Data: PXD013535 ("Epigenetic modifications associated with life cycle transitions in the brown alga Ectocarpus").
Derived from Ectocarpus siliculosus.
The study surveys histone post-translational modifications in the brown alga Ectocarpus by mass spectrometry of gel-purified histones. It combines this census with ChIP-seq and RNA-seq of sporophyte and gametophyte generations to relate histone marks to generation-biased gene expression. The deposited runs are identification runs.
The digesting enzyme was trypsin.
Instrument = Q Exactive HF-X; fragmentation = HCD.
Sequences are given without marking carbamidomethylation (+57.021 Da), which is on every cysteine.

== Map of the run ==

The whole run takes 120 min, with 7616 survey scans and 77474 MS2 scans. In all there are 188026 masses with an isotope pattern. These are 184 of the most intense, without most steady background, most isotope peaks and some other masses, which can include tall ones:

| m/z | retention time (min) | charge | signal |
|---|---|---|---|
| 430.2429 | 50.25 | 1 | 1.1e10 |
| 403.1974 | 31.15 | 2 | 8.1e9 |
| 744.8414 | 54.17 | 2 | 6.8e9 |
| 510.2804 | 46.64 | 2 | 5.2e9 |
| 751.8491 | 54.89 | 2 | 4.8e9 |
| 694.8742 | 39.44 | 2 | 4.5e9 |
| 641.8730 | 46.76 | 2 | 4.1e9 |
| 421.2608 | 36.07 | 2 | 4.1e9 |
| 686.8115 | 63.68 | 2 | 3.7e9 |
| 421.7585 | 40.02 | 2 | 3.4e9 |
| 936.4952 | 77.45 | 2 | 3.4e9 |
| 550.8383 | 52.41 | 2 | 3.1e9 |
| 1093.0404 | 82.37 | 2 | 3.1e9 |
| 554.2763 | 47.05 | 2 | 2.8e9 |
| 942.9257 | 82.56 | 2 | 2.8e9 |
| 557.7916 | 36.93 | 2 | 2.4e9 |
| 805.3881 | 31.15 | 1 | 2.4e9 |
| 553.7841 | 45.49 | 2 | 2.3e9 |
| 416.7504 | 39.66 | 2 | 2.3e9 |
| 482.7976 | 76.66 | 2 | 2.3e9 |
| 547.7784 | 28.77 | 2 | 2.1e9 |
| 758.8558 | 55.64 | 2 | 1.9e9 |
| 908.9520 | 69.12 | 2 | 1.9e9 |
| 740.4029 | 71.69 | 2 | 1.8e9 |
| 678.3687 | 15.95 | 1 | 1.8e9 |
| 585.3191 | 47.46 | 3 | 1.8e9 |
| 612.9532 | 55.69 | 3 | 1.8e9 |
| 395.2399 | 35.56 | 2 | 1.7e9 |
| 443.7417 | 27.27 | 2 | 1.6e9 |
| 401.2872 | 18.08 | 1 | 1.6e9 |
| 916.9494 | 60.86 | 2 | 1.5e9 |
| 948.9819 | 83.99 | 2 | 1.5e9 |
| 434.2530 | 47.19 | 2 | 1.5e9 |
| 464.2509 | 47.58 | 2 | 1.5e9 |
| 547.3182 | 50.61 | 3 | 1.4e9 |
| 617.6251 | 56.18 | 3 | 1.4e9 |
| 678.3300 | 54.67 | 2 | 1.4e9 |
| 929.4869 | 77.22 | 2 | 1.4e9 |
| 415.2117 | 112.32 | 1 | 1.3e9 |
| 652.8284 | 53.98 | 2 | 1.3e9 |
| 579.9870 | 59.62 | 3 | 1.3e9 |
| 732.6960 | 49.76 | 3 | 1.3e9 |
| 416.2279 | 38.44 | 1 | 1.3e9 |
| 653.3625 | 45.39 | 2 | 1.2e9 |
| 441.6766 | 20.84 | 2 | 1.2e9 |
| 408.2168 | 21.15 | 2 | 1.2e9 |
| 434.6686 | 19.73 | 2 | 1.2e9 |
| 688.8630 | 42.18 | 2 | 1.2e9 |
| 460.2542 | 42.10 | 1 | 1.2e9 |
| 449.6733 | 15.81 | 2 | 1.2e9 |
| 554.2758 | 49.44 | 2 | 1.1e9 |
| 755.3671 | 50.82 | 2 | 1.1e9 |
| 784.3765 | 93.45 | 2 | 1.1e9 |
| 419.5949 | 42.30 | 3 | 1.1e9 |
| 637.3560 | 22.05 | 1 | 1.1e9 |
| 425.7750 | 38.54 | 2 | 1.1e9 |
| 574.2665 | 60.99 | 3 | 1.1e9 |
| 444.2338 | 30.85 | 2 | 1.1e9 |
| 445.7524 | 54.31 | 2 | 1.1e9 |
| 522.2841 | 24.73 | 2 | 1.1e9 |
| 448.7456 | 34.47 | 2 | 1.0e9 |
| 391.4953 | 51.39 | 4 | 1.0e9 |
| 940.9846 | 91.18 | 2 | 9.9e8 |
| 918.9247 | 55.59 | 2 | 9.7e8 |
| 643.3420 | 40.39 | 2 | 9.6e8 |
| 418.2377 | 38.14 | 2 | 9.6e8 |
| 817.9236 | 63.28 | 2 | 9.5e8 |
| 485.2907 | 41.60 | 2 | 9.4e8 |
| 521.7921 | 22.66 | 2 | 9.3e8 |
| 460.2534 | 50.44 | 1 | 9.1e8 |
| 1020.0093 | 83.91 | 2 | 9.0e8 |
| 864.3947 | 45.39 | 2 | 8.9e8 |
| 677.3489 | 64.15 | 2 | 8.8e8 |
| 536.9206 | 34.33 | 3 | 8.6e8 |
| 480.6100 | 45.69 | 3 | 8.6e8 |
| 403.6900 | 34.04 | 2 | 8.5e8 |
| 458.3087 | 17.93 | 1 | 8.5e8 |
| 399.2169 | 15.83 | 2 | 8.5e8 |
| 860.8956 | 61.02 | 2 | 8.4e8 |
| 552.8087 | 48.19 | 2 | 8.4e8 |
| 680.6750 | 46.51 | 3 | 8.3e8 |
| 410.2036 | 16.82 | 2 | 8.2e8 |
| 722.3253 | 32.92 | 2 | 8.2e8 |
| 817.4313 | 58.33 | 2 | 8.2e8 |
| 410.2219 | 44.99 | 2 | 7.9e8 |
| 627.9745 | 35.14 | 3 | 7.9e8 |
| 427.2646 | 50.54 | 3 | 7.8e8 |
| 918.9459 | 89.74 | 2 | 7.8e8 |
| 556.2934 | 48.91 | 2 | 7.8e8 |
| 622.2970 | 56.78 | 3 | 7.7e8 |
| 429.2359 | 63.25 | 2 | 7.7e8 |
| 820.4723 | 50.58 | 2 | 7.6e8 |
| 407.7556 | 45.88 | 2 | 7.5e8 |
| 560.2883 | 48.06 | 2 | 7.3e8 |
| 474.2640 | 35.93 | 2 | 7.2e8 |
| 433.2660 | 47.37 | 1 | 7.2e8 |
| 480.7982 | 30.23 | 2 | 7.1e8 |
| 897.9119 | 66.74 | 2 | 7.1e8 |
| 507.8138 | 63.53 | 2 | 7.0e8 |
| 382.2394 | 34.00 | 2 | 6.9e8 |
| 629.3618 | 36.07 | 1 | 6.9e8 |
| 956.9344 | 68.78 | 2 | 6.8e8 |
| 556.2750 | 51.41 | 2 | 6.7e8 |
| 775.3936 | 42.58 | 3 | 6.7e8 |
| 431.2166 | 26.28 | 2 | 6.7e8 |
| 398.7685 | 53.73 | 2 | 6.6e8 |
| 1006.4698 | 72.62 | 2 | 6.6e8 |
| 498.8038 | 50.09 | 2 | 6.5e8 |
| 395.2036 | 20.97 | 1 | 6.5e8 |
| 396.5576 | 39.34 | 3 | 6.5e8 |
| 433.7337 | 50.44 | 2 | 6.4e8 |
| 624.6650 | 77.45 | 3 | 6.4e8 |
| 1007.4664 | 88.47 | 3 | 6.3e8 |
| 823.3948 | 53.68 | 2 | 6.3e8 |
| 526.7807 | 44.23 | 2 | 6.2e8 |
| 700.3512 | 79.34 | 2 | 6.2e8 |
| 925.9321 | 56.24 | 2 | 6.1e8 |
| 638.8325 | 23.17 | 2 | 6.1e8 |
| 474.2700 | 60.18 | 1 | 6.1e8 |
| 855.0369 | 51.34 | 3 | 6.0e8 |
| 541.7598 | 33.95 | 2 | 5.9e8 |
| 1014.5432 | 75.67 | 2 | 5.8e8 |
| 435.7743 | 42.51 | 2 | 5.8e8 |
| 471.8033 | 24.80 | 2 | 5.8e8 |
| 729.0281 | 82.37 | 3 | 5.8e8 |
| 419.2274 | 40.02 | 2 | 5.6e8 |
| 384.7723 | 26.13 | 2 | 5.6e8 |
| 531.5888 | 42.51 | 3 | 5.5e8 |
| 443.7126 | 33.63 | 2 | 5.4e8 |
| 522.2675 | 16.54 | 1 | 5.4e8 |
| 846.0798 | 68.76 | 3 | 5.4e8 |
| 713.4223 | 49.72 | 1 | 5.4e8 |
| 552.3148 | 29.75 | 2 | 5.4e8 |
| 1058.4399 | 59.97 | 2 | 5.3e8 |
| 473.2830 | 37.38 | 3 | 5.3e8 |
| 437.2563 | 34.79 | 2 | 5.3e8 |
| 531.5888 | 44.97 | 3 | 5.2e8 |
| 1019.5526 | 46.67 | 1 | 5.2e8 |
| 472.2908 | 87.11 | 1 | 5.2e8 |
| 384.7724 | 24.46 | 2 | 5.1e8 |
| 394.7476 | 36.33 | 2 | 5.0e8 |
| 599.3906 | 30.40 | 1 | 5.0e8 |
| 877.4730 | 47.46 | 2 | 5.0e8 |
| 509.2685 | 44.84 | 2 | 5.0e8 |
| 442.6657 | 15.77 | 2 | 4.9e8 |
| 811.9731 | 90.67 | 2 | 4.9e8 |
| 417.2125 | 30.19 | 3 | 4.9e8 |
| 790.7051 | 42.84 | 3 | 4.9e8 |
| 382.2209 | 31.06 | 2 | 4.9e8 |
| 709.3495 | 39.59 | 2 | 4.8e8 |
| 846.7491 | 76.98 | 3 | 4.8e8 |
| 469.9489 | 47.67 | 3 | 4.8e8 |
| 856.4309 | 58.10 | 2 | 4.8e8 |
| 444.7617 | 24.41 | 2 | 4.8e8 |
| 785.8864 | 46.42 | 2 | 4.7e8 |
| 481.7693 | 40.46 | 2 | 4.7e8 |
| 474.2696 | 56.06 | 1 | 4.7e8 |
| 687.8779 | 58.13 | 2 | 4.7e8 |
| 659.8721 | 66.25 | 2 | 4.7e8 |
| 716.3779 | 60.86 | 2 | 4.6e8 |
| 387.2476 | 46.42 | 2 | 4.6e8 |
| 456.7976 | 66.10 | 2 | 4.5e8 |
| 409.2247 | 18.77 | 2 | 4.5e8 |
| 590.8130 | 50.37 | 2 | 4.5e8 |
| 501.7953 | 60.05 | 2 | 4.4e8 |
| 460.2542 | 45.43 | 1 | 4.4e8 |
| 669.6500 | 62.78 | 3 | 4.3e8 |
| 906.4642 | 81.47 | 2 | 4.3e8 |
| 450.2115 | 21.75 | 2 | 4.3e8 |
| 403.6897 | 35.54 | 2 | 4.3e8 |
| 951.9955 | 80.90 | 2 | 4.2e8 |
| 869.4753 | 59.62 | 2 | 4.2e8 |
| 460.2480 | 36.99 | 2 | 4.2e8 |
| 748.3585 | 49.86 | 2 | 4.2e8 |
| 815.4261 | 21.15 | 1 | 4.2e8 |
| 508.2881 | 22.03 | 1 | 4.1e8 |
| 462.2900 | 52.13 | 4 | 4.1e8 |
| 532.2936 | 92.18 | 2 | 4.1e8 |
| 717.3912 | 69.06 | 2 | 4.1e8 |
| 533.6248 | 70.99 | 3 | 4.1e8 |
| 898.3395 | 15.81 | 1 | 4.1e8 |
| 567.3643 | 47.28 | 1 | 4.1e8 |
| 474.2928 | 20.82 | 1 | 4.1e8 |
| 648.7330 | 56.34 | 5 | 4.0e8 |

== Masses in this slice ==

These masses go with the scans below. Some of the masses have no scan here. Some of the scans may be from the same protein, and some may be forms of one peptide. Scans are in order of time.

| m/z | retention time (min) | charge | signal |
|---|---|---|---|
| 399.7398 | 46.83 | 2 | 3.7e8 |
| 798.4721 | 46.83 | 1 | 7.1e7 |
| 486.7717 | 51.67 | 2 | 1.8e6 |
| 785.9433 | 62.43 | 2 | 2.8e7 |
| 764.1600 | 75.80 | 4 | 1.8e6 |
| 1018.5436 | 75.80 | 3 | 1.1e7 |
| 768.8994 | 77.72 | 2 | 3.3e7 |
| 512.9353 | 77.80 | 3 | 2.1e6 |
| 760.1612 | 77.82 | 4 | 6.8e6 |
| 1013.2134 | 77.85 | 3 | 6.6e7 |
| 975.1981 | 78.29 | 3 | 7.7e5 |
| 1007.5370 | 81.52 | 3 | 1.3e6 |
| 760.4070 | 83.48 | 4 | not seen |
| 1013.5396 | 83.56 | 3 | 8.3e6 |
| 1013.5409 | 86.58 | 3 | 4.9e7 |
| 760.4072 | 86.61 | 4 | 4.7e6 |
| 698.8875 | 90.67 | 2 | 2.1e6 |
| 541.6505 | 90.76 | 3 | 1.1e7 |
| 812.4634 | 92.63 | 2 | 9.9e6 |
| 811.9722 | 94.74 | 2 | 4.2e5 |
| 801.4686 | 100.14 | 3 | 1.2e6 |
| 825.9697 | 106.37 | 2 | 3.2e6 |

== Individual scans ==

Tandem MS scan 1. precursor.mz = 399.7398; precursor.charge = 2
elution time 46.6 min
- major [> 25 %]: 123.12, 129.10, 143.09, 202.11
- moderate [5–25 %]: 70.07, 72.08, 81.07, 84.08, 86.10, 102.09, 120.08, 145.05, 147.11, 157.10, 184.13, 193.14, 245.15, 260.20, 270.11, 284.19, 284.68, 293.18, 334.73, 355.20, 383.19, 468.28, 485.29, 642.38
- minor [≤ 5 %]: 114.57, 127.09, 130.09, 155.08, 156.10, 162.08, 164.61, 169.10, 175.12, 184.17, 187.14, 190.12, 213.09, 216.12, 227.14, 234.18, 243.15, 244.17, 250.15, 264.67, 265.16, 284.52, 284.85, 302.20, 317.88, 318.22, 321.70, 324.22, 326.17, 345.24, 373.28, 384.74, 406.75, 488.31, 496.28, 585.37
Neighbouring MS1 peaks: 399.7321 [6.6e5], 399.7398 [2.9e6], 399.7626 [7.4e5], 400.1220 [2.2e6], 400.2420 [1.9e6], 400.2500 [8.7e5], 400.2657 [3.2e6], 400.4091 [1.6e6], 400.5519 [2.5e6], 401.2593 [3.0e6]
ID: GVGPDLLK (0.99)
Source protein: Uncharacterized protein (Esi_0042_0127, D7G0T4)
Ion assignments: 147.11 y1 | 260.20 y2 | 373.28 y3 | 488.31 y4 | 585.37 y5 | 293.18 y5++ | 642.38 y6 | 321.70 y6++ | 157.10 b2 | 130.09 y1-NH3 | 129.10 a2 | 270.11 int GPD | 326.17 int PDL | 383.19 int GPDL | 70.07 imm P | 72.08 imm V | 84.08 imm K-NH3 | 86.10 imm L/I

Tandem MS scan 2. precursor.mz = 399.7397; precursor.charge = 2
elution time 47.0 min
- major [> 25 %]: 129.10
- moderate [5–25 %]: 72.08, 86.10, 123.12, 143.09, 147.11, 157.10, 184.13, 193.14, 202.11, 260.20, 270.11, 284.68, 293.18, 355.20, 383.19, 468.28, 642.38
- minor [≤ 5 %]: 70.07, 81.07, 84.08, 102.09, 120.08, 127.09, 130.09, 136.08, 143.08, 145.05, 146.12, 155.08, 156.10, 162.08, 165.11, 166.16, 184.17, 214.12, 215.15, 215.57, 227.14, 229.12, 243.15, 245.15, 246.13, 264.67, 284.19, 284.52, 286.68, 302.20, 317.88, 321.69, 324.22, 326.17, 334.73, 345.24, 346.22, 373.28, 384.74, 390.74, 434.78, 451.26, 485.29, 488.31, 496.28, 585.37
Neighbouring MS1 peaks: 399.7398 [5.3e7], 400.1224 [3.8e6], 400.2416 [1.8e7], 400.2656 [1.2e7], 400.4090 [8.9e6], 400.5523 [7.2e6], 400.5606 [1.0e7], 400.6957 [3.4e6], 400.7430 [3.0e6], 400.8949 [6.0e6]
The same precursor as scan 1 and at about the same time. Recurring here: that scan's y1, y2, y3, y4, y5, y5++, y6 and y6++.
ID: GVGPDLLK (0.99)
Source protein: Uncharacterized protein (Esi_0042_0127, D7G0T4)
Ion assignments: 147.11 y1 | 260.20 y2 | 373.28 y3 | 488.31 y4 | 585.37 y5 | 293.18 y5++ | 642.38 y6 | 321.69 y6++ | 157.10 b2 | 214.12 b3 | 130.09 y1-NH3 | 129.10 a2 | 390.74 prec-H2O++ | 127.09 int GP-CO | 155.08 int GP | 229.12 int DL | 270.11 int GPD | 326.17 int PDL | 383.19 int GPDL | 70.07 imm P | 72.08 imm V | 84.08 imm K-NH3 | 86.10 imm L/I

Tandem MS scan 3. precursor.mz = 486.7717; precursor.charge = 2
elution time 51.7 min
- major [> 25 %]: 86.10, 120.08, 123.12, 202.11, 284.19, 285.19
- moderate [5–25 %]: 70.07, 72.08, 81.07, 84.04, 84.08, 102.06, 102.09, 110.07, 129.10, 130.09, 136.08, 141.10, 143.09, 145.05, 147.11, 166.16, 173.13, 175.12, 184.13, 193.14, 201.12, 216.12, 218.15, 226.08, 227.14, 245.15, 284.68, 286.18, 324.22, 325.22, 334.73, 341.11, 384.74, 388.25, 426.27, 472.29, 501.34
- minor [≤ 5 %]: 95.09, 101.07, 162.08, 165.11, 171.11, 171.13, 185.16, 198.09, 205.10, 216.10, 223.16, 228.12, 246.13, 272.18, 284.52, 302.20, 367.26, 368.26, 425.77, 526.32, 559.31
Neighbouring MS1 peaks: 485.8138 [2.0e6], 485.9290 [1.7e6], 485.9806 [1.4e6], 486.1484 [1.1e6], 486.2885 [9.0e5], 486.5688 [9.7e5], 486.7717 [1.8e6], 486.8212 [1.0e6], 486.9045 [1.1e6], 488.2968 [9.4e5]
ID: ENDLIGLAK (0.75)
Source protein: Uncharacterized protein (Esi_0042_0127, D7G0T4), if the peptide is right
Ion assignments: 147.11 y1 | 218.15 y2 | 388.25 y4 | 501.34 y5 | 129.10 y1-H2O | 130.09 y1-NH3 | 201.12 y2-NH3 | 226.08 b2-H2O | 341.11 b3-H2O | 102.06 a1 | 216.10 a2 | 84.04 imm E-H2O | 84.08 imm K-NH3 | 86.10 imm L/I

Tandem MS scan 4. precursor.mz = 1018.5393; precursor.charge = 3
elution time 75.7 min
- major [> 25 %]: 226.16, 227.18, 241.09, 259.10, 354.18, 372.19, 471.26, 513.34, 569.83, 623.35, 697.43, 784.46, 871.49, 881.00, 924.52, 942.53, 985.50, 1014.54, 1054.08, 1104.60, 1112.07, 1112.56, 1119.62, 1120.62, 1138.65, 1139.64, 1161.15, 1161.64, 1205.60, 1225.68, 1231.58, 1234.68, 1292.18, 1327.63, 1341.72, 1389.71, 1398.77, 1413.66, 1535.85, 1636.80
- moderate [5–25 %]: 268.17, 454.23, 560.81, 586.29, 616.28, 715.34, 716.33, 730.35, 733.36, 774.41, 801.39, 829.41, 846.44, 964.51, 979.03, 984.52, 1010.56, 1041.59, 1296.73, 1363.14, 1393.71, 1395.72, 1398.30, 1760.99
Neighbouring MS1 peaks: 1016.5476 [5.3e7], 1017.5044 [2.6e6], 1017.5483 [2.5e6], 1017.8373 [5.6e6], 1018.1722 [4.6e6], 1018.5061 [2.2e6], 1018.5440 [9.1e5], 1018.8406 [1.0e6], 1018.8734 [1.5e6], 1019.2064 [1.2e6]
ID: NGSLVDFITSTASPKPAAASPVASSP(+15.99)APVAVK (0.70)
Source protein: Uncharacterized protein (Esi_0042_0127, D7G0T4), if the peptide is right
Ion assignments: 513.34 y5 | 697.43 y7 | 784.46 y8 | 871.49 y9 | 942.53 y10 | 1041.59 y11 | 1138.65 y12 | 569.83 y12++ | 1225.68 y13 | 1296.73 y14 | 1535.85 y17 | 1760.99 y19 | 881.00 y19++ | 924.52 y20++ | 1010.56 y22++ | 1054.08 y23++ | 1104.60 y24++ | 1161.15 y25++ | 1234.68 y26++ | 1292.18 y27++ | 1341.72 y28++ | 259.10 b3 | 372.19 b4 | 471.26 b5 | 586.29 b6 | 733.36 b7 | 846.44 b8 | 241.09 b3-H2O | 354.18 b4-H2O | 454.23 b5-NH3 | 715.34 b7-H2O | 716.33 b7-NH3 | 829.41 b8-NH3 | 1395.72 b30-H2O++ | 226.16 int PK | 268.17 int PVA

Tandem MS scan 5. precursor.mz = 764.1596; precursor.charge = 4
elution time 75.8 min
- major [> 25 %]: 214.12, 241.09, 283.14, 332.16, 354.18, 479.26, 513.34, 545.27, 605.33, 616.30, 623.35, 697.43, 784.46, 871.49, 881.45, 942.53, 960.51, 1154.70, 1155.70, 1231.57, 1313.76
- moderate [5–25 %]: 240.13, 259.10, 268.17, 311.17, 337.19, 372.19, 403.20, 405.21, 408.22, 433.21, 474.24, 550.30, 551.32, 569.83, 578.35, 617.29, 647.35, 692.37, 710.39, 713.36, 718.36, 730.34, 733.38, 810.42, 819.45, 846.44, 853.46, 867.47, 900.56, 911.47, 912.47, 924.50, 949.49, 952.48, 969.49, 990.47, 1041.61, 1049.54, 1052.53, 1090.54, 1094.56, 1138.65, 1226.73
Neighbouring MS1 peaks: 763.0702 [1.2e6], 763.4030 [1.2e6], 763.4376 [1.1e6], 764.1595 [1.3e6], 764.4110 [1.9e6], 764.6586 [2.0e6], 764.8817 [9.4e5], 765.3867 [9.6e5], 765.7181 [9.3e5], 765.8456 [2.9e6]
ID: NGSLVDFITSTASPKPAAASPVASSP(+15.99)APVAVK (0.35)
Source protein: Uncharacterized protein (Esi_0042_0127, D7G0T4), if the peptide is right
Ion assignments: 513.34 y5 | 697.43 y7 | 784.46 y8 | 871.49 y9 | 942.53 y10 | 1041.61 y11 | 1138.65 y12 | 569.83 y12++ | 259.10 b3 | 372.19 b4 | 846.44 b8 | 241.09 b3-H2O | 354.18 b4-H2O | 949.49 b20-H2O++ | 214.12 int AAA | 240.13 int PAA | 268.17 int PVA | 311.17 int PAAA

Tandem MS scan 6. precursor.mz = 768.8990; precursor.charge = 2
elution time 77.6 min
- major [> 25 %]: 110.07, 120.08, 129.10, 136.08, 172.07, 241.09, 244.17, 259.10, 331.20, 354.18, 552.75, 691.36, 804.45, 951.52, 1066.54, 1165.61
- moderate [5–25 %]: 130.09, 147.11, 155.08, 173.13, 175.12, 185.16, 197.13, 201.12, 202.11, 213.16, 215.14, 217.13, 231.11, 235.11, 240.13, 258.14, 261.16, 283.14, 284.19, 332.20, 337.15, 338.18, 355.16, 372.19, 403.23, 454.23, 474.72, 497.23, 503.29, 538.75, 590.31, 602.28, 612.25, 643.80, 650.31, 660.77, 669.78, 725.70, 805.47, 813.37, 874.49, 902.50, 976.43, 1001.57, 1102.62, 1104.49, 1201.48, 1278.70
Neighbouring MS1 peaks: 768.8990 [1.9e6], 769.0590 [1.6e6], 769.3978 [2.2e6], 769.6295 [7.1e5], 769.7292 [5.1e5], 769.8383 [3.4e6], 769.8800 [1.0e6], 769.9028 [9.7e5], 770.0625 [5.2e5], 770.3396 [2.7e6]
ID: NGSLVDFITSTASPK (0.99)
Source protein: Uncharacterized protein (Esi_0042_0127, D7G0T4)
Ion assignments: 147.11 y1 | 244.17 y2 | 331.20 y3 | 590.31 y6 | 691.36 y7 | 804.45 y8 | 951.52 y9 | 1066.54 y10 | 1165.61 y11 | 1278.70 y12 | 172.07 b2 | 259.10 b3 | 372.19 b4 | 129.10 y1-H2O | 130.09 y1-NH3 | 241.09 b3-H2O | 354.18 b4-H2O | 355.16 b4-NH3 | 454.23 b5-NH3 | 231.11 a3 | 173.13 int SL-CO | 185.16 int LV-CO | 197.13 int IT-H2O | 201.12 int SL | 213.16 int LV | 215.14 int IT | 240.13 int GSL-H2O | 258.14 int GSL | 120.08 imm F

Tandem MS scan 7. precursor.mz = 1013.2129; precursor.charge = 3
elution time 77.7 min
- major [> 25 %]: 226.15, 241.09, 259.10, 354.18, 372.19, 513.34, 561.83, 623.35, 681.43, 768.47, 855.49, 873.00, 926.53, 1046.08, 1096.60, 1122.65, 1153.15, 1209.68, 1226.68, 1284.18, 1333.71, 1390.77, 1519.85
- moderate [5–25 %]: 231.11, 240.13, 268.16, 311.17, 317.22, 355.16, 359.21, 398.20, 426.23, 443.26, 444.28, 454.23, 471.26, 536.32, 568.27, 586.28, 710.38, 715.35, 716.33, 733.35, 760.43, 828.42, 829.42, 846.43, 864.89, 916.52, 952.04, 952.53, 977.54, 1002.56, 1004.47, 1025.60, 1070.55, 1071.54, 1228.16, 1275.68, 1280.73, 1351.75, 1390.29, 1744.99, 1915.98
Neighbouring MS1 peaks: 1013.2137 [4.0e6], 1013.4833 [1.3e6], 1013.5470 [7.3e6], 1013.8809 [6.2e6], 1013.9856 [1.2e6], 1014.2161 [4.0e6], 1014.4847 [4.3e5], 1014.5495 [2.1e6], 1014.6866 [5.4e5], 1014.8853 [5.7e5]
Relative to scan 6, this peptide measures about 1500.83 Da heavier. Recurring here: scan 6's b3 and b4. Moved by the same mass: scan 6's y2 to 1744.99 (y19 here).
ID: NGSLVDFITSTASPKPAAASPVASSPAPVAVK (0.99)
Source protein: Uncharacterized protein (Esi_0042_0127, D7G0T4)
Ion assignments: 317.22 y3 | 513.34 y5 | 681.43 y7 | 768.47 y8 | 855.49 y9 | 926.53 y10 | 1025.60 y11 | 1122.65 y12 | 561.83 y12++ | 1209.68 y13 | 1280.73 y14 | 1351.75 y15 | 1519.85 y17 | 760.43 y17++ | 1744.99 y19 | 873.00 y19++ | 916.52 y20++ | 952.04 y21++ | 1002.56 y22++ | 1046.08 y23++ | 1096.60 y24++ | 1153.15 y25++ | 1226.68 y26++ | 1284.18 y27++ | 1333.71 y28++ | 259.10 b3 | 372.19 b4 | 471.26 b5 | 586.28 b6 | 733.35 b7 | 846.43 b8 | 1915.98 b20 | 1275.68 y27-NH3++ | 241.09 b3-H2O | 354.18 b4-H2O | 355.16 b4-NH3 | 454.23 b5-NH3 | 568.27 b6-H2O | 715.35 b7-H2O | 716.33 b7-NH3 | 828.42 b8-H2O | 829.42 b8-NH3 | 231.11 a3 | 443.26 a5 | 226.15 int PK | 240.13 int PAA | 268.16 int PVA | 311.17 int PAAA | 398.20 int PAAAS | 536.32 int PKPAAA

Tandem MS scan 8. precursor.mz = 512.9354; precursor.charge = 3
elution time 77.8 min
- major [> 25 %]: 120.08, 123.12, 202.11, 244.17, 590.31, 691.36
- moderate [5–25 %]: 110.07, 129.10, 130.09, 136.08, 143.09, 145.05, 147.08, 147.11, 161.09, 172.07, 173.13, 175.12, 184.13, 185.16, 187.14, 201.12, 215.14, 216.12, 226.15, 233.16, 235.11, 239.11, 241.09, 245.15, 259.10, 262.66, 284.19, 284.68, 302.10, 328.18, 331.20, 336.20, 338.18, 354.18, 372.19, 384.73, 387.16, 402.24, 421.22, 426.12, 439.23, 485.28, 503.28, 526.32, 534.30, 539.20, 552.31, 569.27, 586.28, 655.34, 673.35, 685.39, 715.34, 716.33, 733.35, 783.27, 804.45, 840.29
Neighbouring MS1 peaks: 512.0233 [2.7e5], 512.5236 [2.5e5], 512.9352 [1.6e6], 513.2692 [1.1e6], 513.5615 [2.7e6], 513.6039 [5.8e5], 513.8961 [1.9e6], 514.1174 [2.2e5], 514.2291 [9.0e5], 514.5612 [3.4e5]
Same neutral mass as scan 6, in a different charge state and at about the same time. The peaks in common include that scan's b3, b4, y1, y2, y3, y6, y7 and y8.
ID: NGSLVDFITSTASPK (0.99)
Source protein: Uncharacterized protein (Esi_0042_0127, D7G0T4)
Ion assignments: 147.11 y1 | 244.17 y2 | 331.20 y3 | 402.24 y4 | 503.28 y5 | 590.31 y6 | 691.36 y7 | 804.45 y8 | 172.07 b2 | 259.10 b3 | 372.19 b4 | 586.28 b6 | 733.35 b7 | 129.10 y1-H2O | 130.09 y1-NH3 | 226.15 y2-H2O | 673.35 y7-H2O | 241.09 b3-H2O | 354.18 b4-H2O | 715.34 b7-H2O | 173.13 int SL-CO | 187.14 int IT-CO | 201.12 int SL | 215.14 int IT | 120.08 imm F

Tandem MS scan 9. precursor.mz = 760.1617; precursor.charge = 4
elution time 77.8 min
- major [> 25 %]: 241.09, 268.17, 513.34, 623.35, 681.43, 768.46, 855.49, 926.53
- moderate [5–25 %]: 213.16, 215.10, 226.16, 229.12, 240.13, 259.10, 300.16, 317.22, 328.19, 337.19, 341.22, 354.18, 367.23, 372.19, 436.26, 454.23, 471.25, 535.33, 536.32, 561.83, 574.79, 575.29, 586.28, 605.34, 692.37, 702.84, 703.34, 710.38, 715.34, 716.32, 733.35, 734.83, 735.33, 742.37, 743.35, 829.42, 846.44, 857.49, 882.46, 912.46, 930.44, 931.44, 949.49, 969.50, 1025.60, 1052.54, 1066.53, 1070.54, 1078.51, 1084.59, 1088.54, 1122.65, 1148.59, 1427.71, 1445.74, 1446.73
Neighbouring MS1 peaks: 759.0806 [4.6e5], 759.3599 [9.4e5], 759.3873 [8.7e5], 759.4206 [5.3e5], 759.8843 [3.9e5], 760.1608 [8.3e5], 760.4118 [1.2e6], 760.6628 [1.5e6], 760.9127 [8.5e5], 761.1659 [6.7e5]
Same neutral mass as scan 7, at another charge and at about the same time. Shared peaks include that scan's y5, y7, y8, y9, y10, y11, y12 and y12++.
ID: NGSLVDFITSTASPKPAAASPVASSPAPVAVK (0.90)
Source protein: Uncharacterized protein (Esi_0042_0127, D7G0T4)
Ion assignments: 317.22 y3 | 513.34 y5 | 681.43 y7 | 341.22 y7++ | 768.46 y8 | 855.49 y9 | 926.53 y10 | 1025.60 y11 | 1122.65 y12 | 561.83 y12++ | 605.34 y13++ | 259.10 b3 | 372.19 b4 | 471.25 b5 | 586.28 b6 | 733.35 b7 | 846.44 b8 | 241.09 b3-H2O | 354.18 b4-H2O | 454.23 b5-NH3 | 715.34 b7-H2O | 716.32 b7-NH3 | 949.49 b20-H2O++ | 213.16 int LV | 215.10 int VD | 226.16 int PK | 240.13 int PAA | 268.17 int PVA | 328.19 int LVD | 367.23 int PVAV | 535.33 int PAPVAV

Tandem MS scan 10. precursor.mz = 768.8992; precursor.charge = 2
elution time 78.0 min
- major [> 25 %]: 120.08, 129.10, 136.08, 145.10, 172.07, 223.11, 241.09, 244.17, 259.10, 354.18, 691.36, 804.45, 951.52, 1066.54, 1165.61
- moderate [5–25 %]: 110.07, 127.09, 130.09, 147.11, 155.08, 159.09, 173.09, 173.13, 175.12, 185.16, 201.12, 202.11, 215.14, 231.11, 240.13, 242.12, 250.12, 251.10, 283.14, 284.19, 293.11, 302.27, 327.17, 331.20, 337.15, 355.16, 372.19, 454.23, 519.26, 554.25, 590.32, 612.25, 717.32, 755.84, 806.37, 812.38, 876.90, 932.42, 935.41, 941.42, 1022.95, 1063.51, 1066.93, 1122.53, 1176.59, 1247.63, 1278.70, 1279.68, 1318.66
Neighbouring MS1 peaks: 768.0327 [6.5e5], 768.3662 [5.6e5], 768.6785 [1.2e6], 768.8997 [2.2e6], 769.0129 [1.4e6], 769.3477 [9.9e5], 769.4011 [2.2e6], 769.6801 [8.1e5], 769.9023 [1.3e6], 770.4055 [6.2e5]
The same precursor as scan 6 and at about the same time. Shared peaks include scan 6's y3, y6, y7, y8, y9, y10, y11 and y12.
ID: NGSLVDFITSTASPK (0.99)
Source protein: Uncharacterized protein (Esi_0042_0127, D7G0T4)
Ion assignments: 147.11 y1 | 244.17 y2 | 331.20 y3 | 590.32 y6 | 691.36 y7 | 804.45 y8 | 951.52 y9 | 1066.54 y10 | 1165.61 y11 | 1278.70 y12 | 172.07 b2 | 259.10 b3 | 372.19 b4 | 129.10 y1-H2O | 130.09 y1-NH3 | 241.09 b3-H2O | 354.18 b4-H2O | 355.16 b4-NH3 | 454.23 b5-NH3 | 231.11 a3 | 145.10 int TA-CO | 155.08 int TA-H2O | 173.09 int TA | 173.13 int SL-CO | 201.12 int SL | 215.14 int IT | 120.08 imm F

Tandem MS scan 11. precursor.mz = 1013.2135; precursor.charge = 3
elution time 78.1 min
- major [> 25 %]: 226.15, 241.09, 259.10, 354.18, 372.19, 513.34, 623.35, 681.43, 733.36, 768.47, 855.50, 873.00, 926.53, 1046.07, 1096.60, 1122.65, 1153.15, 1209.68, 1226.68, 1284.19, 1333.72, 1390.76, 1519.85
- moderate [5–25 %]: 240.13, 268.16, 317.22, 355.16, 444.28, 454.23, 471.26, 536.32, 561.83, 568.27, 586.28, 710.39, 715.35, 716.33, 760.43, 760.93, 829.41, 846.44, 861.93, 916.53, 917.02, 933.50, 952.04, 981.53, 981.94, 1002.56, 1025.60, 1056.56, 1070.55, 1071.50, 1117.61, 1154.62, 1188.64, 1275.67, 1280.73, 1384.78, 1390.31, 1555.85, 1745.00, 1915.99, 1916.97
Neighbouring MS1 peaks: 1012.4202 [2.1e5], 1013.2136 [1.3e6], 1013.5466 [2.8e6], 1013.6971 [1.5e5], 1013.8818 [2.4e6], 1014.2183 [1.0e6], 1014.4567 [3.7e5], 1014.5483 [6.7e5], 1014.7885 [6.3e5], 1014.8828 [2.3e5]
The same neutral mass as scan 9, in a different charge state and at about the same time. Shared peaks include scan 9's y3, y5, y7, y9, y10, y11, y12 and y12++.
ID: NGSLVDFITSTASPKPAAASPVASSPAPVAVK (0.99)
Source protein: Uncharacterized protein (Esi_0042_0127, D7G0T4)
Ion assignments: 317.22 y3 | 513.34 y5 | 681.43 y7 | 855.50 y9 | 926.53 y10 | 1025.60 y11 | 1122.65 y12 | 561.83 y12++ | 1209.68 y13 | 1280.73 y14 | 1519.85 y17 | 760.43 y17++ | 1745.00 y19 | 873.00 y19++ | 916.53 y20++ | 952.04 y21++ | 1002.56 y22++ | 1046.07 y23++ | 1096.60 y24++ | 1153.15 y25++ | 1226.68 y26++ | 1284.19 y27++ | 1333.72 y28++ | 259.10 b3 | 372.19 b4 | 471.26 b5 | 586.28 b6 | 846.44 b8 | 1915.99 b20 | 1056.56 b22++ | 1275.67 y27-NH3++ | 241.09 b3-H2O | 354.18 b4-H2O | 355.16 b4-NH3 | 454.23 b5-NH3 | 568.27 b6-H2O | 715.35 b7-H2O | 716.33 b7-NH3 | 829.41 b8-NH3 | 226.15 int PK | 240.13 int PAA | 268.16 int PVA | 536.32 int PKPAAA | 760.93 y17++ iso1

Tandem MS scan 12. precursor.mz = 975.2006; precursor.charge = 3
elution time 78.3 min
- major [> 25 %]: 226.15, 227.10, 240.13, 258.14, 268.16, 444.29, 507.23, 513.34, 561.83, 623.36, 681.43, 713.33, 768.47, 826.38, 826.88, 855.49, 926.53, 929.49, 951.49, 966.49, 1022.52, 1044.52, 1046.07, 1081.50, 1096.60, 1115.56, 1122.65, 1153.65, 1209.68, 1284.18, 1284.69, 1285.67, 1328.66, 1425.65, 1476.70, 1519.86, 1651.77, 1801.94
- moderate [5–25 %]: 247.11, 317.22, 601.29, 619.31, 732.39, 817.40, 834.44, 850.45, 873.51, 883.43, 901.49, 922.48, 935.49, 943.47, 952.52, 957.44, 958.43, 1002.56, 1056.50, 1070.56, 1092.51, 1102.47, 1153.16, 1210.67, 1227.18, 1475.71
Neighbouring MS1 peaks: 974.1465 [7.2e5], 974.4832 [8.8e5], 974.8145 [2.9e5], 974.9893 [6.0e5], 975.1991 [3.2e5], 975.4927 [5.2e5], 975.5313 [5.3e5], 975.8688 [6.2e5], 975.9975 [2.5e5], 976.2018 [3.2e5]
Relative to scan 7, this peptide measures about 114.04 Da lighter. Recurring here: scan 7's y12++, y13, y17, y22++, y23++, y24++, y25++ and y27++. Moved by the same mass: scan 7's b4 to 258.14 (b3 here), b7 to 619.31 (b6 here), b8 to 732.39 (b7 here), b20 to 1801.94 (b19 here).
ID: GSLVDFITSTASPKPAAASPVASSPAPVAVK (0.99)
Source protein: Uncharacterized protein (Esi_0042_0127, D7G0T4)
Ion assignments: 317.22 y3 | 513.34 y5 | 681.43 y7 | 768.47 y8 | 855.49 y9 | 926.53 y10 | 1122.65 y12 | 561.83 y12++ | 1209.68 y13 | 1519.86 y17 | 1002.56 y22++ | 1046.07 y23++ | 1096.60 y24++ | 1153.16 y25++ | 1284.18 y27++ | 258.14 b3 | 619.31 b6 | 732.39 b7 | 1801.94 b19 | 901.49 b19++ | 240.13 b3-H2O | 601.29 b6-H2O | 226.15 int PK | 268.16 int PVA | 1284.69 y27++ iso1

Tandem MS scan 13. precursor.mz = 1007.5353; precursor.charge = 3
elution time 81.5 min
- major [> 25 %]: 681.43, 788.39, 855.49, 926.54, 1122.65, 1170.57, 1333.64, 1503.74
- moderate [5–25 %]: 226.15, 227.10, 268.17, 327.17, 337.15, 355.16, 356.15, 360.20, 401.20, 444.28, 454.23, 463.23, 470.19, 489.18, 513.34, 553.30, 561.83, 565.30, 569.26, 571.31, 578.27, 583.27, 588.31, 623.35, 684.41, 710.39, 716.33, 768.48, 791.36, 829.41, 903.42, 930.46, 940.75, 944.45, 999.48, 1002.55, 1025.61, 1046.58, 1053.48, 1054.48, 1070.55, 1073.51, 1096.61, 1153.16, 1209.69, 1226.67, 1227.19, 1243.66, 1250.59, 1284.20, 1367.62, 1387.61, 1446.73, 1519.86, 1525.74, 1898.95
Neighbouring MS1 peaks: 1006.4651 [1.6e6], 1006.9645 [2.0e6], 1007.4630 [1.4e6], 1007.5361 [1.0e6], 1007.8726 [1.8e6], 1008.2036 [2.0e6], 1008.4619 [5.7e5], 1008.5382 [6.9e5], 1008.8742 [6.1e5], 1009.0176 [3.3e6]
ID: N(-17.03)GSLVDFITSTASPKPAAASPVASSPAPVAVK (0.35)
Source protein: Uncharacterized protein (Esi_0042_0127, D7G0T4), if the peptide is right
Ion assignments: 513.34 y5 | 681.43 y7 | 855.49 y9 | 926.54 y10 | 1025.61 y11 | 1122.65 y12 | 561.83 y12++ | 1209.69 y13 | 1519.86 y17 | 1002.55 y22++ | 1096.61 y24++ | 1153.16 y25++ | 1226.67 y26++ | 1284.20 y27++ | 355.16 b4 | 454.23 b5 | 569.26 b6 | 716.33 b7 | 829.41 b8 | 930.46 b9 | 1898.95 b20 | 1170.57 b25++ | 337.15 b4-H2O | 999.48 b10-H2O | 327.17 a4 | 226.15 int PK | 268.17 int PVA

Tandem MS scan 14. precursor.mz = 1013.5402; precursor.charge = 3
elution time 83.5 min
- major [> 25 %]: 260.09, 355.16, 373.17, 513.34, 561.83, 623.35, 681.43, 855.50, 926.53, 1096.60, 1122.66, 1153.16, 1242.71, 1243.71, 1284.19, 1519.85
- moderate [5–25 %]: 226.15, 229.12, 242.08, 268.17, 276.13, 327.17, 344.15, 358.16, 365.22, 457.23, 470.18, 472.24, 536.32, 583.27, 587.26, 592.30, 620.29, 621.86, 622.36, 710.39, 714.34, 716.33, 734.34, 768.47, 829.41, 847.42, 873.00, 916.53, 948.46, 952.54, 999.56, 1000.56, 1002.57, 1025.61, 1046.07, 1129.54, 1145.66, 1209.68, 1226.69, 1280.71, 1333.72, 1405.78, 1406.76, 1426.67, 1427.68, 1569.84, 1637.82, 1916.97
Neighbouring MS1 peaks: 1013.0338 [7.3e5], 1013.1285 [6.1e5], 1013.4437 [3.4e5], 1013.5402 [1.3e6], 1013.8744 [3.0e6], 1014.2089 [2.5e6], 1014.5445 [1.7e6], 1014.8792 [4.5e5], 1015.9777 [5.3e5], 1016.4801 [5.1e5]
Against scan 11, the neutral mass is about 0.98 Da heavier. Shared peaks include that scan's y20++, y22++, y23++, y24++, y25++, y26++, y27++ and y28++. Shifted by that mass: scan 11's b3 to 260.09, b4 to 373.17, b5 to 472.24, b6 to 587.26, b8 to 847.42.
ID: N(+0.98)GSLVDFITSTASPKPAAASPVASSPAPVAVK (0.99)
Source protein: Uncharacterized protein (Esi_0042_0127, D7G0T4)
Ion assignments: 513.34 y5 | 681.43 y7 | 768.47 y8 | 855.50 y9 | 926.53 y10 | 1025.61 y11 | 1122.66 y12 | 561.83 y12++ | 1209.68 y13 | 1280.71 y14 | 1519.85 y17 | 873.00 y19++ | 916.53 y20++ | 1002.57 y22++ | 1046.07 y23++ | 1096.60 y24++ | 1153.16 y25++ | 1226.69 y26++ | 1284.19 y27++ | 1333.72 y28++ | 260.09 b3 | 373.17 b4 | 472.24 b5 | 587.26 b6 | 734.34 b7 | 847.42 b8 | 948.46 b9 | 1916.97 b20 | 1405.78 y16-NH3 | 242.08 b3-H2O | 355.16 b4-H2O | 716.33 b7-H2O | 829.41 b8-H2O | 226.15 int PK | 268.17 int PVA | 327.17 int AASP | 365.22 int PAPV | 536.32 int PKPAAA

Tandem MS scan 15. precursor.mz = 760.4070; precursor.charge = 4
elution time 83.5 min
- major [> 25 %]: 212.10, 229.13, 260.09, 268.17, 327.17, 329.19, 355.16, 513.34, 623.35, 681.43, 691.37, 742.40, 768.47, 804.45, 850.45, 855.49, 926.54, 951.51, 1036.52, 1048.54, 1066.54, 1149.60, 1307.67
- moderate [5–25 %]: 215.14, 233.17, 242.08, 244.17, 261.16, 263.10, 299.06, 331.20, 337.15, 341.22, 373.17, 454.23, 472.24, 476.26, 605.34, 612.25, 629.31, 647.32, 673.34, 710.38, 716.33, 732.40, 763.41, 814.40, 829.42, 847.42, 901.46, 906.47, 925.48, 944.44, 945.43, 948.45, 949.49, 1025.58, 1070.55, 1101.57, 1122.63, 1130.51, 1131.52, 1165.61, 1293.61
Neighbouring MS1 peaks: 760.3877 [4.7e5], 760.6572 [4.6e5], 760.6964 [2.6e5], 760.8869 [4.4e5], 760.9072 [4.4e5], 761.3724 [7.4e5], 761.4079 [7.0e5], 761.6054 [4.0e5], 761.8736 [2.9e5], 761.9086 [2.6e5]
Same neutral mass as scan 14, in a different charge state and at about the same time. Recurring here: that scan's b8, b9, y5, y7, y8, y9, y10 and y11.
ID: N(+0.98)GSLVDFITSTASPKPAAASPVASSPAPVAVK (0.90)
Source protein: Uncharacterized protein (Esi_0042_0127, D7G0T4)
Ion assignments: 513.34 y5 | 681.43 y7 | 341.22 y7++ | 768.47 y8 | 855.49 y9 | 926.54 y10 | 1025.58 y11 | 605.34 y13++ | 260.09 b3 | 373.17 b4 | 472.24 b5 | 847.42 b8 | 948.45 b9 | 242.08 b3-H2O | 355.16 b4-H2O | 454.23 b5-H2O | 716.33 b7-H2O | 829.42 b8-H2O | 906.47 b19-H2O++ | 1048.54 b22-NH3++ | 268.17 int PVA | 327.17 int AASP

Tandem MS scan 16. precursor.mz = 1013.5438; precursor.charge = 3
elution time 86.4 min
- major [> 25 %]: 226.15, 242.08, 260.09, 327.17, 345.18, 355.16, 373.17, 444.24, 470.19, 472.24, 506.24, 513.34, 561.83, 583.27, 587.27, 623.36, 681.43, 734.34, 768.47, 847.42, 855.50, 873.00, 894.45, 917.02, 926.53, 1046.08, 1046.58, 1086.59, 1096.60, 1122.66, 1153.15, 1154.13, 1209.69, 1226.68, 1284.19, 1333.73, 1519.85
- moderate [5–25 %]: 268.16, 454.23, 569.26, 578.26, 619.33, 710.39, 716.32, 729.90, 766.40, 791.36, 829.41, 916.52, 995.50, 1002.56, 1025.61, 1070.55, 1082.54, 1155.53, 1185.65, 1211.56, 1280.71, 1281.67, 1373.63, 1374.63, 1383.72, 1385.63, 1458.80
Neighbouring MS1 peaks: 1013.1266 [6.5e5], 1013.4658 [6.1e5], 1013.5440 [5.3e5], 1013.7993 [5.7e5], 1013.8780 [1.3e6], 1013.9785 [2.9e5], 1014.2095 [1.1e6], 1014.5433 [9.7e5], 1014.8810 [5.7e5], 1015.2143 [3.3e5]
The same neutral mass as scan 15, in a different charge state, but 3 min later. The peaks in common include that scan's b4, b5, b8, y5, y7, y8, y9 and y10.
ID: N(+0.98)GSLVDFITSTASPKPAAASPVASSPAPVAVK (0.98)
Source protein: Uncharacterized protein (Esi_0042_0127, D7G0T4)
Ion assignments: 513.34 y5 | 681.43 y7 | 768.47 y8 | 855.50 y9 | 926.53 y10 | 1122.66 y12 | 561.83 y12++ | 1209.69 y13 | 1280.71 y14 | 1519.85 y17 | 873.00 y19++ | 916.52 y20++ | 1002.56 y22++ | 1046.08 y23++ | 1096.60 y24++ | 1153.15 y25++ | 1226.68 y26++ | 1284.19 y27++ | 1333.73 y28++ | 260.09 b3 | 373.17 b4 | 472.24 b5 | 587.27 b6 | 734.34 b7 | 847.42 b8 | 242.08 b3-H2O | 355.16 b4-H2O | 454.23 b5-H2O | 569.26 b6-H2O | 716.32 b7-H2O | 829.41 b8-H2O | 1374.63 b14-NH3 | 345.18 a4 | 226.15 int PK | 268.16 int PVA | 327.17 int AASP | 917.02 y20++ iso1 | 1046.58 y23++ iso1

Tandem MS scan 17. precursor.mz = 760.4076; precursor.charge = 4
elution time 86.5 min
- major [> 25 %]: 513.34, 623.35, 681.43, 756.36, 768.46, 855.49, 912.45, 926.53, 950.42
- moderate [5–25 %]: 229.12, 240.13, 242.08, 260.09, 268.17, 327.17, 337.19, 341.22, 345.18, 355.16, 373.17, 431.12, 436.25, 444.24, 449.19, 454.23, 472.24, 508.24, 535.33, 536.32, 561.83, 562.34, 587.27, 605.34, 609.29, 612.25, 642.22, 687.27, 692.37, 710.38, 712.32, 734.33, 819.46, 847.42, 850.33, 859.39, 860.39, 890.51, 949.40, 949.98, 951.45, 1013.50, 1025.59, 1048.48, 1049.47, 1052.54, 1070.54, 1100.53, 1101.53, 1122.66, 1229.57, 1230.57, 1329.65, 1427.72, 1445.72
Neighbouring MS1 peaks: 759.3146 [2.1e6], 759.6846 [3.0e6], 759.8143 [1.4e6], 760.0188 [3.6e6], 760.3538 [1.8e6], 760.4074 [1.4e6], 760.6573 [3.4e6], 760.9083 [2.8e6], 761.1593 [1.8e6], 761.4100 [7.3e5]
Same precursor as scan 15, but 3 min later. Shared peaks include scan 15's b8, y5, y7, y7++, y8, y9, y10 and y11.
ID: N(+0.98)GSLVDFITSTASPKPAAASPVASSPAPVAVK (0.90)
Source protein: Uncharacterized protein (Esi_0042_0127, D7G0T4)
Ion assignments: 513.34 y5 | 681.43 y7 | 341.22 y7++ | 768.46 y8 | 855.49 y9 | 926.53 y10 | 1025.59 y11 | 1122.66 y12 | 561.83 y12++ | 260.09 b3 | 373.17 b4 | 472.24 b5 | 587.27 b6 | 734.33 b7 | 847.42 b8 | 242.08 b3-H2O | 355.16 b4-H2O | 454.23 b5-H2O | 949.98 b20-H2O++ | 345.18 a4 | 444.24 a5 | 240.13 int PAA | 268.17 int PVA | 327.17 int AASP | 436.25 int PAPVA | 535.33 int PAPVAV | 536.32 int PKPAAA

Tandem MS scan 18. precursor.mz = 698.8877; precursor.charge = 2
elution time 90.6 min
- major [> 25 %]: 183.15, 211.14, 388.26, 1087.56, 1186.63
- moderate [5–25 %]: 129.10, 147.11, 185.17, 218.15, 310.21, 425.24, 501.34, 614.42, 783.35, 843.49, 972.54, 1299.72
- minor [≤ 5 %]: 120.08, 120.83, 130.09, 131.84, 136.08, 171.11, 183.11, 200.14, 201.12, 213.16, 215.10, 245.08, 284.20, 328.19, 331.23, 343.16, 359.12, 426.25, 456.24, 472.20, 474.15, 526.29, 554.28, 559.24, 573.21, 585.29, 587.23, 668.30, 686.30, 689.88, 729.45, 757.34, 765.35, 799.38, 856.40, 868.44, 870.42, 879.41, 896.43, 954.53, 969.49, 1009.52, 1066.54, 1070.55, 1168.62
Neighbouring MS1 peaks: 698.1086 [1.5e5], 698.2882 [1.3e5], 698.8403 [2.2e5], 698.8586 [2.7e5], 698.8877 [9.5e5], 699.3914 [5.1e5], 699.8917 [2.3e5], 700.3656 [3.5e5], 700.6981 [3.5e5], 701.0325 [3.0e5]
ID: PLVDENDLIGLAK (0.99)
Source protein: Uncharacterized protein (Esi_0042_0127, D7G0T4)
Ion assignments: 147.11 y1 | 218.15 y2 | 331.23 y3 | 388.26 y4 | 501.34 y5 | 614.42 y6 | 729.45 y7 | 843.49 y8 | 972.54 y9 | 1087.56 y10 | 1186.63 y11 | 1299.72 y12 | 211.14 b2 | 310.21 b3 | 425.24 b4 | 554.28 b5 | 783.35 b7 | 896.43 b8 | 1009.52 b9 | 1066.54 b10 | 129.10 y1-H2O | 130.09 y1-NH3 | 200.14 y2-H2O | 201.12 y2-NH3 | 954.53 y9-H2O | 1168.62 y11-H2O | 765.35 b7-H2O | 879.41 b8-NH3 | 183.15 a2 | 526.29 a5 | 868.44 a8 | 689.88 prec-H2O++ | 171.11 int IG | 185.17 int LV-CO | 213.16 int LV | 215.10 int VD | 245.08 int DE | 284.20 int LIG | 328.19 int LVD | 343.16 int NDL | 359.12 int DEN | 456.24 int NDLI | 472.20 int ENDL | 474.15 int DEND

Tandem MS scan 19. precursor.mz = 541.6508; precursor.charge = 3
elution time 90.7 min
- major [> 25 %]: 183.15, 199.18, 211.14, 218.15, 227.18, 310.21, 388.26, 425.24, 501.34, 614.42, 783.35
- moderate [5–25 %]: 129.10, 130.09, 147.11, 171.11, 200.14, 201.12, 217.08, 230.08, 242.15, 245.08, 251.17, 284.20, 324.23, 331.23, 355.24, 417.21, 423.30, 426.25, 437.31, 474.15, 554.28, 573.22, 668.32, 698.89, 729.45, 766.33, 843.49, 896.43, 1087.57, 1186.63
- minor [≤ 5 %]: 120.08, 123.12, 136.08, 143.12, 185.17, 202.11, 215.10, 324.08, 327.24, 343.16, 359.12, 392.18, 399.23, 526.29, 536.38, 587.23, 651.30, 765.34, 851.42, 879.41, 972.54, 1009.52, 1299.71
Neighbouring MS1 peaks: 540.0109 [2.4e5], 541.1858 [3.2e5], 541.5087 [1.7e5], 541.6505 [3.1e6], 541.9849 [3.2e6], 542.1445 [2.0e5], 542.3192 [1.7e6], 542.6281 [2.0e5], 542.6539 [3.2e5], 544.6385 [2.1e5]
Against scan 18, the neutral mass is about 226.17 Da heavier. The peaks in common include that scan's y5, y6, y7, y8, y9, y10, y11 and y12. Shifted by that mass: that scan's b2 to 437.31 (b4 here), b3 to 536.38 (b5 here), b7 to 1009.52 (b9 here).
ID: LLPLVDENDLIGLAK (0.99)
Source protein: Uncharacterized protein (Esi_0042_0127, D7G0T4)
Ion assignments: 147.11 y1 | 218.15 y2 | 331.23 y3 | 388.26 y4 | 501.34 y5 | 251.17 y5++ | 614.42 y6 | 729.45 y7 | 843.49 y8 | 972.54 y9 | 1087.57 y10 | 1186.63 y11 | 1299.71 y12 | 698.89 y13++ | 227.18 b2 | 324.23 b3 | 437.31 b4 | 536.38 b5 | 1009.52 b9 | 129.10 y1-H2O | 130.09 y1-NH3 | 200.14 y2-H2O | 201.12 y2-NH3 | 199.18 a2 | 143.12 int IG-CO | 171.11 int IG | 183.15 int LP-CO | 211.14 int LP | 215.10 int VD | 217.08 int DE-CO | 230.08 int ND | 242.15 int GLA | 245.08 int DE | 284.20 int LIG | 310.21 int PLV | 343.16 int NDL | 355.24 int IGLA | 359.12 int DEN | 423.30 int LPLV | 425.24 int PLVD | 474.15 int DEND | 554.28 int PLVDE | 668.32 int PLVDEN

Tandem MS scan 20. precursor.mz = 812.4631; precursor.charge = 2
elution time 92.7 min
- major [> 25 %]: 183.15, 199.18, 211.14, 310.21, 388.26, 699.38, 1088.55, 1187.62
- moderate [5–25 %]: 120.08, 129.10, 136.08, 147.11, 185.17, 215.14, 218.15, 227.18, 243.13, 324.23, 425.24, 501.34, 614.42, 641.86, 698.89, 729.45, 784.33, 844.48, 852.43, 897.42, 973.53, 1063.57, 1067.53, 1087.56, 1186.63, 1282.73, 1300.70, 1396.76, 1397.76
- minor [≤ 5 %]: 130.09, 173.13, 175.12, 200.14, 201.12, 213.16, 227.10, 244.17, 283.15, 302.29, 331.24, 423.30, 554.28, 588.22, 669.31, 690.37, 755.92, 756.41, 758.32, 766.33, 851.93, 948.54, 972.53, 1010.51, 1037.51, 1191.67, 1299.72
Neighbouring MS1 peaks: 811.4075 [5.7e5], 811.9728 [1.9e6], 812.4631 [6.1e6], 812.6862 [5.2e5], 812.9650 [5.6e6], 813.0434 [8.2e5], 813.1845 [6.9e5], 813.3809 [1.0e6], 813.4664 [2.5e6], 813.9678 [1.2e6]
Against scan 19, the neutral mass is about 0.98 Da heavier. Recurring here: scan 19's b3, y1, y2, y3, y4, y5, y6 and y7. Moved by the same mass: that scan's b9 to 1010.51, y8 to 844.48, y9 to 973.53, y10 to 1088.55, y11 to 1187.62.
ID: LLPLVDEN(+0.98)DLIGLAK (0.99)
Source protein: Uncharacterized protein (Esi_0042_0127, D7G0T4)
Ion assignments: 147.11 y1 | 218.15 y2 | 331.24 y3 | 388.26 y4 | 501.34 y5 | 614.42 y6 | 729.45 y7 | 844.48 y8 | 973.53 y9 | 1088.55 y10 | 1187.62 y11 | 1300.70 y12 | 1397.76 y13 | 699.38 y13++ | 755.92 y14++ | 227.18 b2 | 324.23 b3 | 1010.51 b9 | 129.10 y1-H2O | 130.09 y1-NH3 | 200.14 y2-H2O | 201.12 y2-NH3 | 690.37 y13-H2O++ | 199.18 a2 | 183.15 int LP-CO | 185.17 int LV-CO | 211.14 int LP | 213.16 int LV | 310.21 int PLV | 423.30 int LPLV | 425.24 int PLVD | 554.28 int PLVDE | 669.31 int PLVDEN(+0.98)

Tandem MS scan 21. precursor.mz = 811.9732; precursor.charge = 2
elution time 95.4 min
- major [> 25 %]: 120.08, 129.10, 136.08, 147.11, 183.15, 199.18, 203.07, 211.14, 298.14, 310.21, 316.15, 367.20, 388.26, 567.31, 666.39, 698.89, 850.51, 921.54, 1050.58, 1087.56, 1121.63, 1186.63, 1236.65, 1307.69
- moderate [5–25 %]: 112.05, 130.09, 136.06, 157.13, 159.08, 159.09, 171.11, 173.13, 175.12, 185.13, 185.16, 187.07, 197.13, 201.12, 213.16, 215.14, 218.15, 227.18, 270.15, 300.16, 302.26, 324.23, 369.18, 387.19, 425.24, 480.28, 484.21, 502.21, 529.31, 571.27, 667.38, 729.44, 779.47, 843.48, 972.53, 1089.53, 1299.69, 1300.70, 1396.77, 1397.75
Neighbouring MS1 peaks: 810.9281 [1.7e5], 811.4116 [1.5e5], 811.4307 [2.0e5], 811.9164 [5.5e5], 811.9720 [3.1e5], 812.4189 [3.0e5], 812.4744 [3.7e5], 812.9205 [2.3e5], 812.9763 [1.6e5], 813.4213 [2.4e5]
The same neutral mass as scan 19, at another charge, but 5 min later. Recurring here: scan 19's y2, y4, y7, y8, y9, y10, y11 and y13++.
ID: LLPLVDENDLIGLAK (0.99)
Source protein: Uncharacterized protein (Esi_0042_0127, D7G0T4)
Ion assignments: 147.11 y1 | 218.15 y2 | 388.26 y4 | 729.44 y7 | 843.48 y8 | 972.53 y9 | 1087.56 y10 | 1186.63 y11 | 1396.77 y13 | 698.89 y13++ | 227.18 b2 | 324.23 b3 | 129.10 y1-H2O | 130.09 y1-NH3 | 201.12 y2-NH3 | 199.18 a2 | 310.21 int PLV | 425.24 int PLVD

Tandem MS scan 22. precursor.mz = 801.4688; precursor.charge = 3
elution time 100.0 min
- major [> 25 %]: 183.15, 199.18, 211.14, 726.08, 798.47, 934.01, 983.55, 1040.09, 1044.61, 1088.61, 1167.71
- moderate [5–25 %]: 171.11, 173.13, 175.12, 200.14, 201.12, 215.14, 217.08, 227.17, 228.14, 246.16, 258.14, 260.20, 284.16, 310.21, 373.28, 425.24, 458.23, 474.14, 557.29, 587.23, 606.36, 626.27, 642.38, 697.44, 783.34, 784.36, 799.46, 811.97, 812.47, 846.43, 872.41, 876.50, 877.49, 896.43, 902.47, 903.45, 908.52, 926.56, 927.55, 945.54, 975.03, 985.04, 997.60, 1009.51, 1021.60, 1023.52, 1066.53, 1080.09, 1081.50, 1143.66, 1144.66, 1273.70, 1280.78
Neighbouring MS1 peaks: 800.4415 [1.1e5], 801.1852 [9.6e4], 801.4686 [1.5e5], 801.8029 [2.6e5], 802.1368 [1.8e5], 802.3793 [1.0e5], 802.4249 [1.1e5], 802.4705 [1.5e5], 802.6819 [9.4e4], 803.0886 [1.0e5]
Compared with scan 21, the neutral mass is about 779.45 Da heavier. Recurring here: that scan's b2. Moved by the same mass, divided by the ion's charge: that scan's y1 to 926.56 (y9 here), y2 to 997.60 (y10 here), y4 to 1167.71 (y12 here), y13++ to 1088.61 (y21++ here).
ID: LLPLVDENDLIGLAKGVGPDLLK (0.99)
Source protein: Uncharacterized protein (Esi_0042_0127, D7G0T4)
Ion assignments: 260.20 y2 | 373.28 y3 | 642.38 y6 | 798.47 y8 | 926.56 y9 | 997.60 y10 | 1167.71 y12 | 1280.78 y13 | 697.44 y14++ | 811.97 y16++ | 876.50 y17++ | 934.01 y18++ | 983.55 y19++ | 1040.09 y20++ | 1088.61 y21++ | 726.08 y21+++ | 227.17 b2 | 1009.51 b9 | 975.03 y19-NH3++ | 1080.09 y21-NH3++ | 199.18 a2 | 171.11 int IG | 183.15 int LP-CO | 200.14 int AK | 211.14 int LP | 310.21 int PLV | 425.24 int PLVD | 474.14 int DEND | 812.47 y16++ iso1

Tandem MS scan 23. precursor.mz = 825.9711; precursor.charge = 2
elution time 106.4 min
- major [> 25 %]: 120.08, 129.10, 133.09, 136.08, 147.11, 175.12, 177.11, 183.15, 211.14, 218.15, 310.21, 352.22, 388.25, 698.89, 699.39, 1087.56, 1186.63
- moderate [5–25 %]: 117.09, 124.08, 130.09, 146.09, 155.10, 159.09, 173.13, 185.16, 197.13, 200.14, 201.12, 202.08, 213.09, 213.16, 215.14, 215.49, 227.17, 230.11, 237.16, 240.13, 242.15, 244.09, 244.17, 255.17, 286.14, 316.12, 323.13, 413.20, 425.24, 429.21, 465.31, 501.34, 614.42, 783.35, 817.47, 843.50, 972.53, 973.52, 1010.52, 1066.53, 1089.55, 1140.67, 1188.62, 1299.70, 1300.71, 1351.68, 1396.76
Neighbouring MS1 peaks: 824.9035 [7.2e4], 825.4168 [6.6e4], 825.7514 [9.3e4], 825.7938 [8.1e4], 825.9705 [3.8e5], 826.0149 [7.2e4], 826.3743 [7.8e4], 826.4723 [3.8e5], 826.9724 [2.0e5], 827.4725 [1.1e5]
Relative to scan 21, this peptide measures about 28.00 Da heavier. Shared peaks include that scan's y2, y4, y8, y9, y10, y11, y13 and y13++. Moved by the same mass: scan 21's b2 to 255.17, b3 to 352.22.
ID: (+27.99)-LLPLVDENDLIGLAK (0.85)
Source protein: Uncharacterized protein (Esi_0042_0127, D7G0T4)
Ion assignments: 147.11 y1 | 218.15 y2 | 388.25 y4 | 501.34 y5 | 614.42 y6 | 843.50 y8 | 972.53 y9 | 1087.56 y10 | 1186.63 y11 | 1396.76 y13 | 698.89 y13++ | 255.17 b2 | 352.22 b3 | 465.31 b4 | 129.10 y1-H2O | 130.09 y1-NH3 | 200.14 y2-H2O | 201.12 y2-NH3 | 237.16 b2-H2O | 227.17 a2 | 242.15 int GLA | 310.21 int PLV | 425.24 int PLVD | 699.39 y13++ iso1

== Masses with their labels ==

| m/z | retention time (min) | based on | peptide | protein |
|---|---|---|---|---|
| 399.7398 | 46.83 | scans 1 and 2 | GVGPDLLK | Uncharacterized protein (D7G0T4) |
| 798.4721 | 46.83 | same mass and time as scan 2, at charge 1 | GVGPDLLK | Uncharacterized protein (D7G0T4) |
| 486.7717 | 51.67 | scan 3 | ENDLIGLAK (uncertain) | Uncharacterized protein (D7G0T4), if the peptide is right |
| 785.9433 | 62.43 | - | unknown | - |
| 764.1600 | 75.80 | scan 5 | NGSLVDFITSTASPKPAAASPVASSP(+15.99)APVAVK (only a guess) | Uncharacterized protein (D7G0T4), if the peptide is right |
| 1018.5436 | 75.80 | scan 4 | NGSLVDFITSTASPKPAAASPVASSP(+15.99)APVAVK (uncertain) | Uncharacterized protein (D7G0T4), if the peptide is right |
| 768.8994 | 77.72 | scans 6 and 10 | NGSLVDFITSTASPK | Uncharacterized protein (D7G0T4) |
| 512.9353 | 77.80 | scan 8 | NGSLVDFITSTASPK | Uncharacterized protein (D7G0T4) |
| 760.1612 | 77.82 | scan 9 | NGSLVDFITSTASPKPAAASPVASSPAPVAVK | Uncharacterized protein (D7G0T4) |
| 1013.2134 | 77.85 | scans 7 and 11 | NGSLVDFITSTASPKPAAASPVASSPAPVAVK | Uncharacterized protein (D7G0T4) |
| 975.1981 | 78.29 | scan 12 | GSLVDFITSTASPKPAAASPVASSPAPVAVK | Uncharacterized protein (D7G0T4) |
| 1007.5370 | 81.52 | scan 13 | N(-17.03)GSLVDFITSTASPKPAAASPVASSPAPVAVK (only a guess) | Uncharacterized protein (D7G0T4), if the peptide is right |
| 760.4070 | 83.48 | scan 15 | N(+0.98)GSLVDFITSTASPKPAAASPVASSPAPVAVK | Uncharacterized protein (D7G0T4) |
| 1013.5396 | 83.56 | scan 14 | N(+0.98)GSLVDFITSTASPKPAAASPVASSPAPVAVK | Uncharacterized protein (D7G0T4) |
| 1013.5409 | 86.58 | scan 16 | N(+0.98)GSLVDFITSTASPKPAAASPVASSPAPVAVK | Uncharacterized protein (D7G0T4) |
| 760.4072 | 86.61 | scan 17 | N(+0.98)GSLVDFITSTASPKPAAASPVASSPAPVAVK | Uncharacterized protein (D7G0T4) |
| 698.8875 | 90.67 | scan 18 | PLVDENDLIGLAK | Uncharacterized protein (D7G0T4) |
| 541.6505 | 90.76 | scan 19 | LLPLVDENDLIGLAK | Uncharacterized protein (D7G0T4) |
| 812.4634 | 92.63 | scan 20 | LLPLVDEN(+0.98)DLIGLAK | Uncharacterized protein (D7G0T4) |
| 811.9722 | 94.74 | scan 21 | LLPLVDENDLIGLAK | Uncharacterized protein (D7G0T4) |
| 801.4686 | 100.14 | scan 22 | LLPLVDENDLIGLAKGVGPDLLK | Uncharacterized protein (D7G0T4) |
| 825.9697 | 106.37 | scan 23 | (+27.99)-LLPLVDENDLIGLAK | Uncharacterized protein (D7G0T4) |

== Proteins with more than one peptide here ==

- Scans 1, 2, 6, 7, 8, 9, 10, 11, 12, 14, 15, 16, 17, 18, 19, 20, 21, 22 and 23: 7 peptides of Uncharacterized protein (Esi_0042_0127, D7G0T4). These scans cover residues 86-108 and 191-222 of its 286 residues. Scans 3, 4, 5 and 13 may belong here too.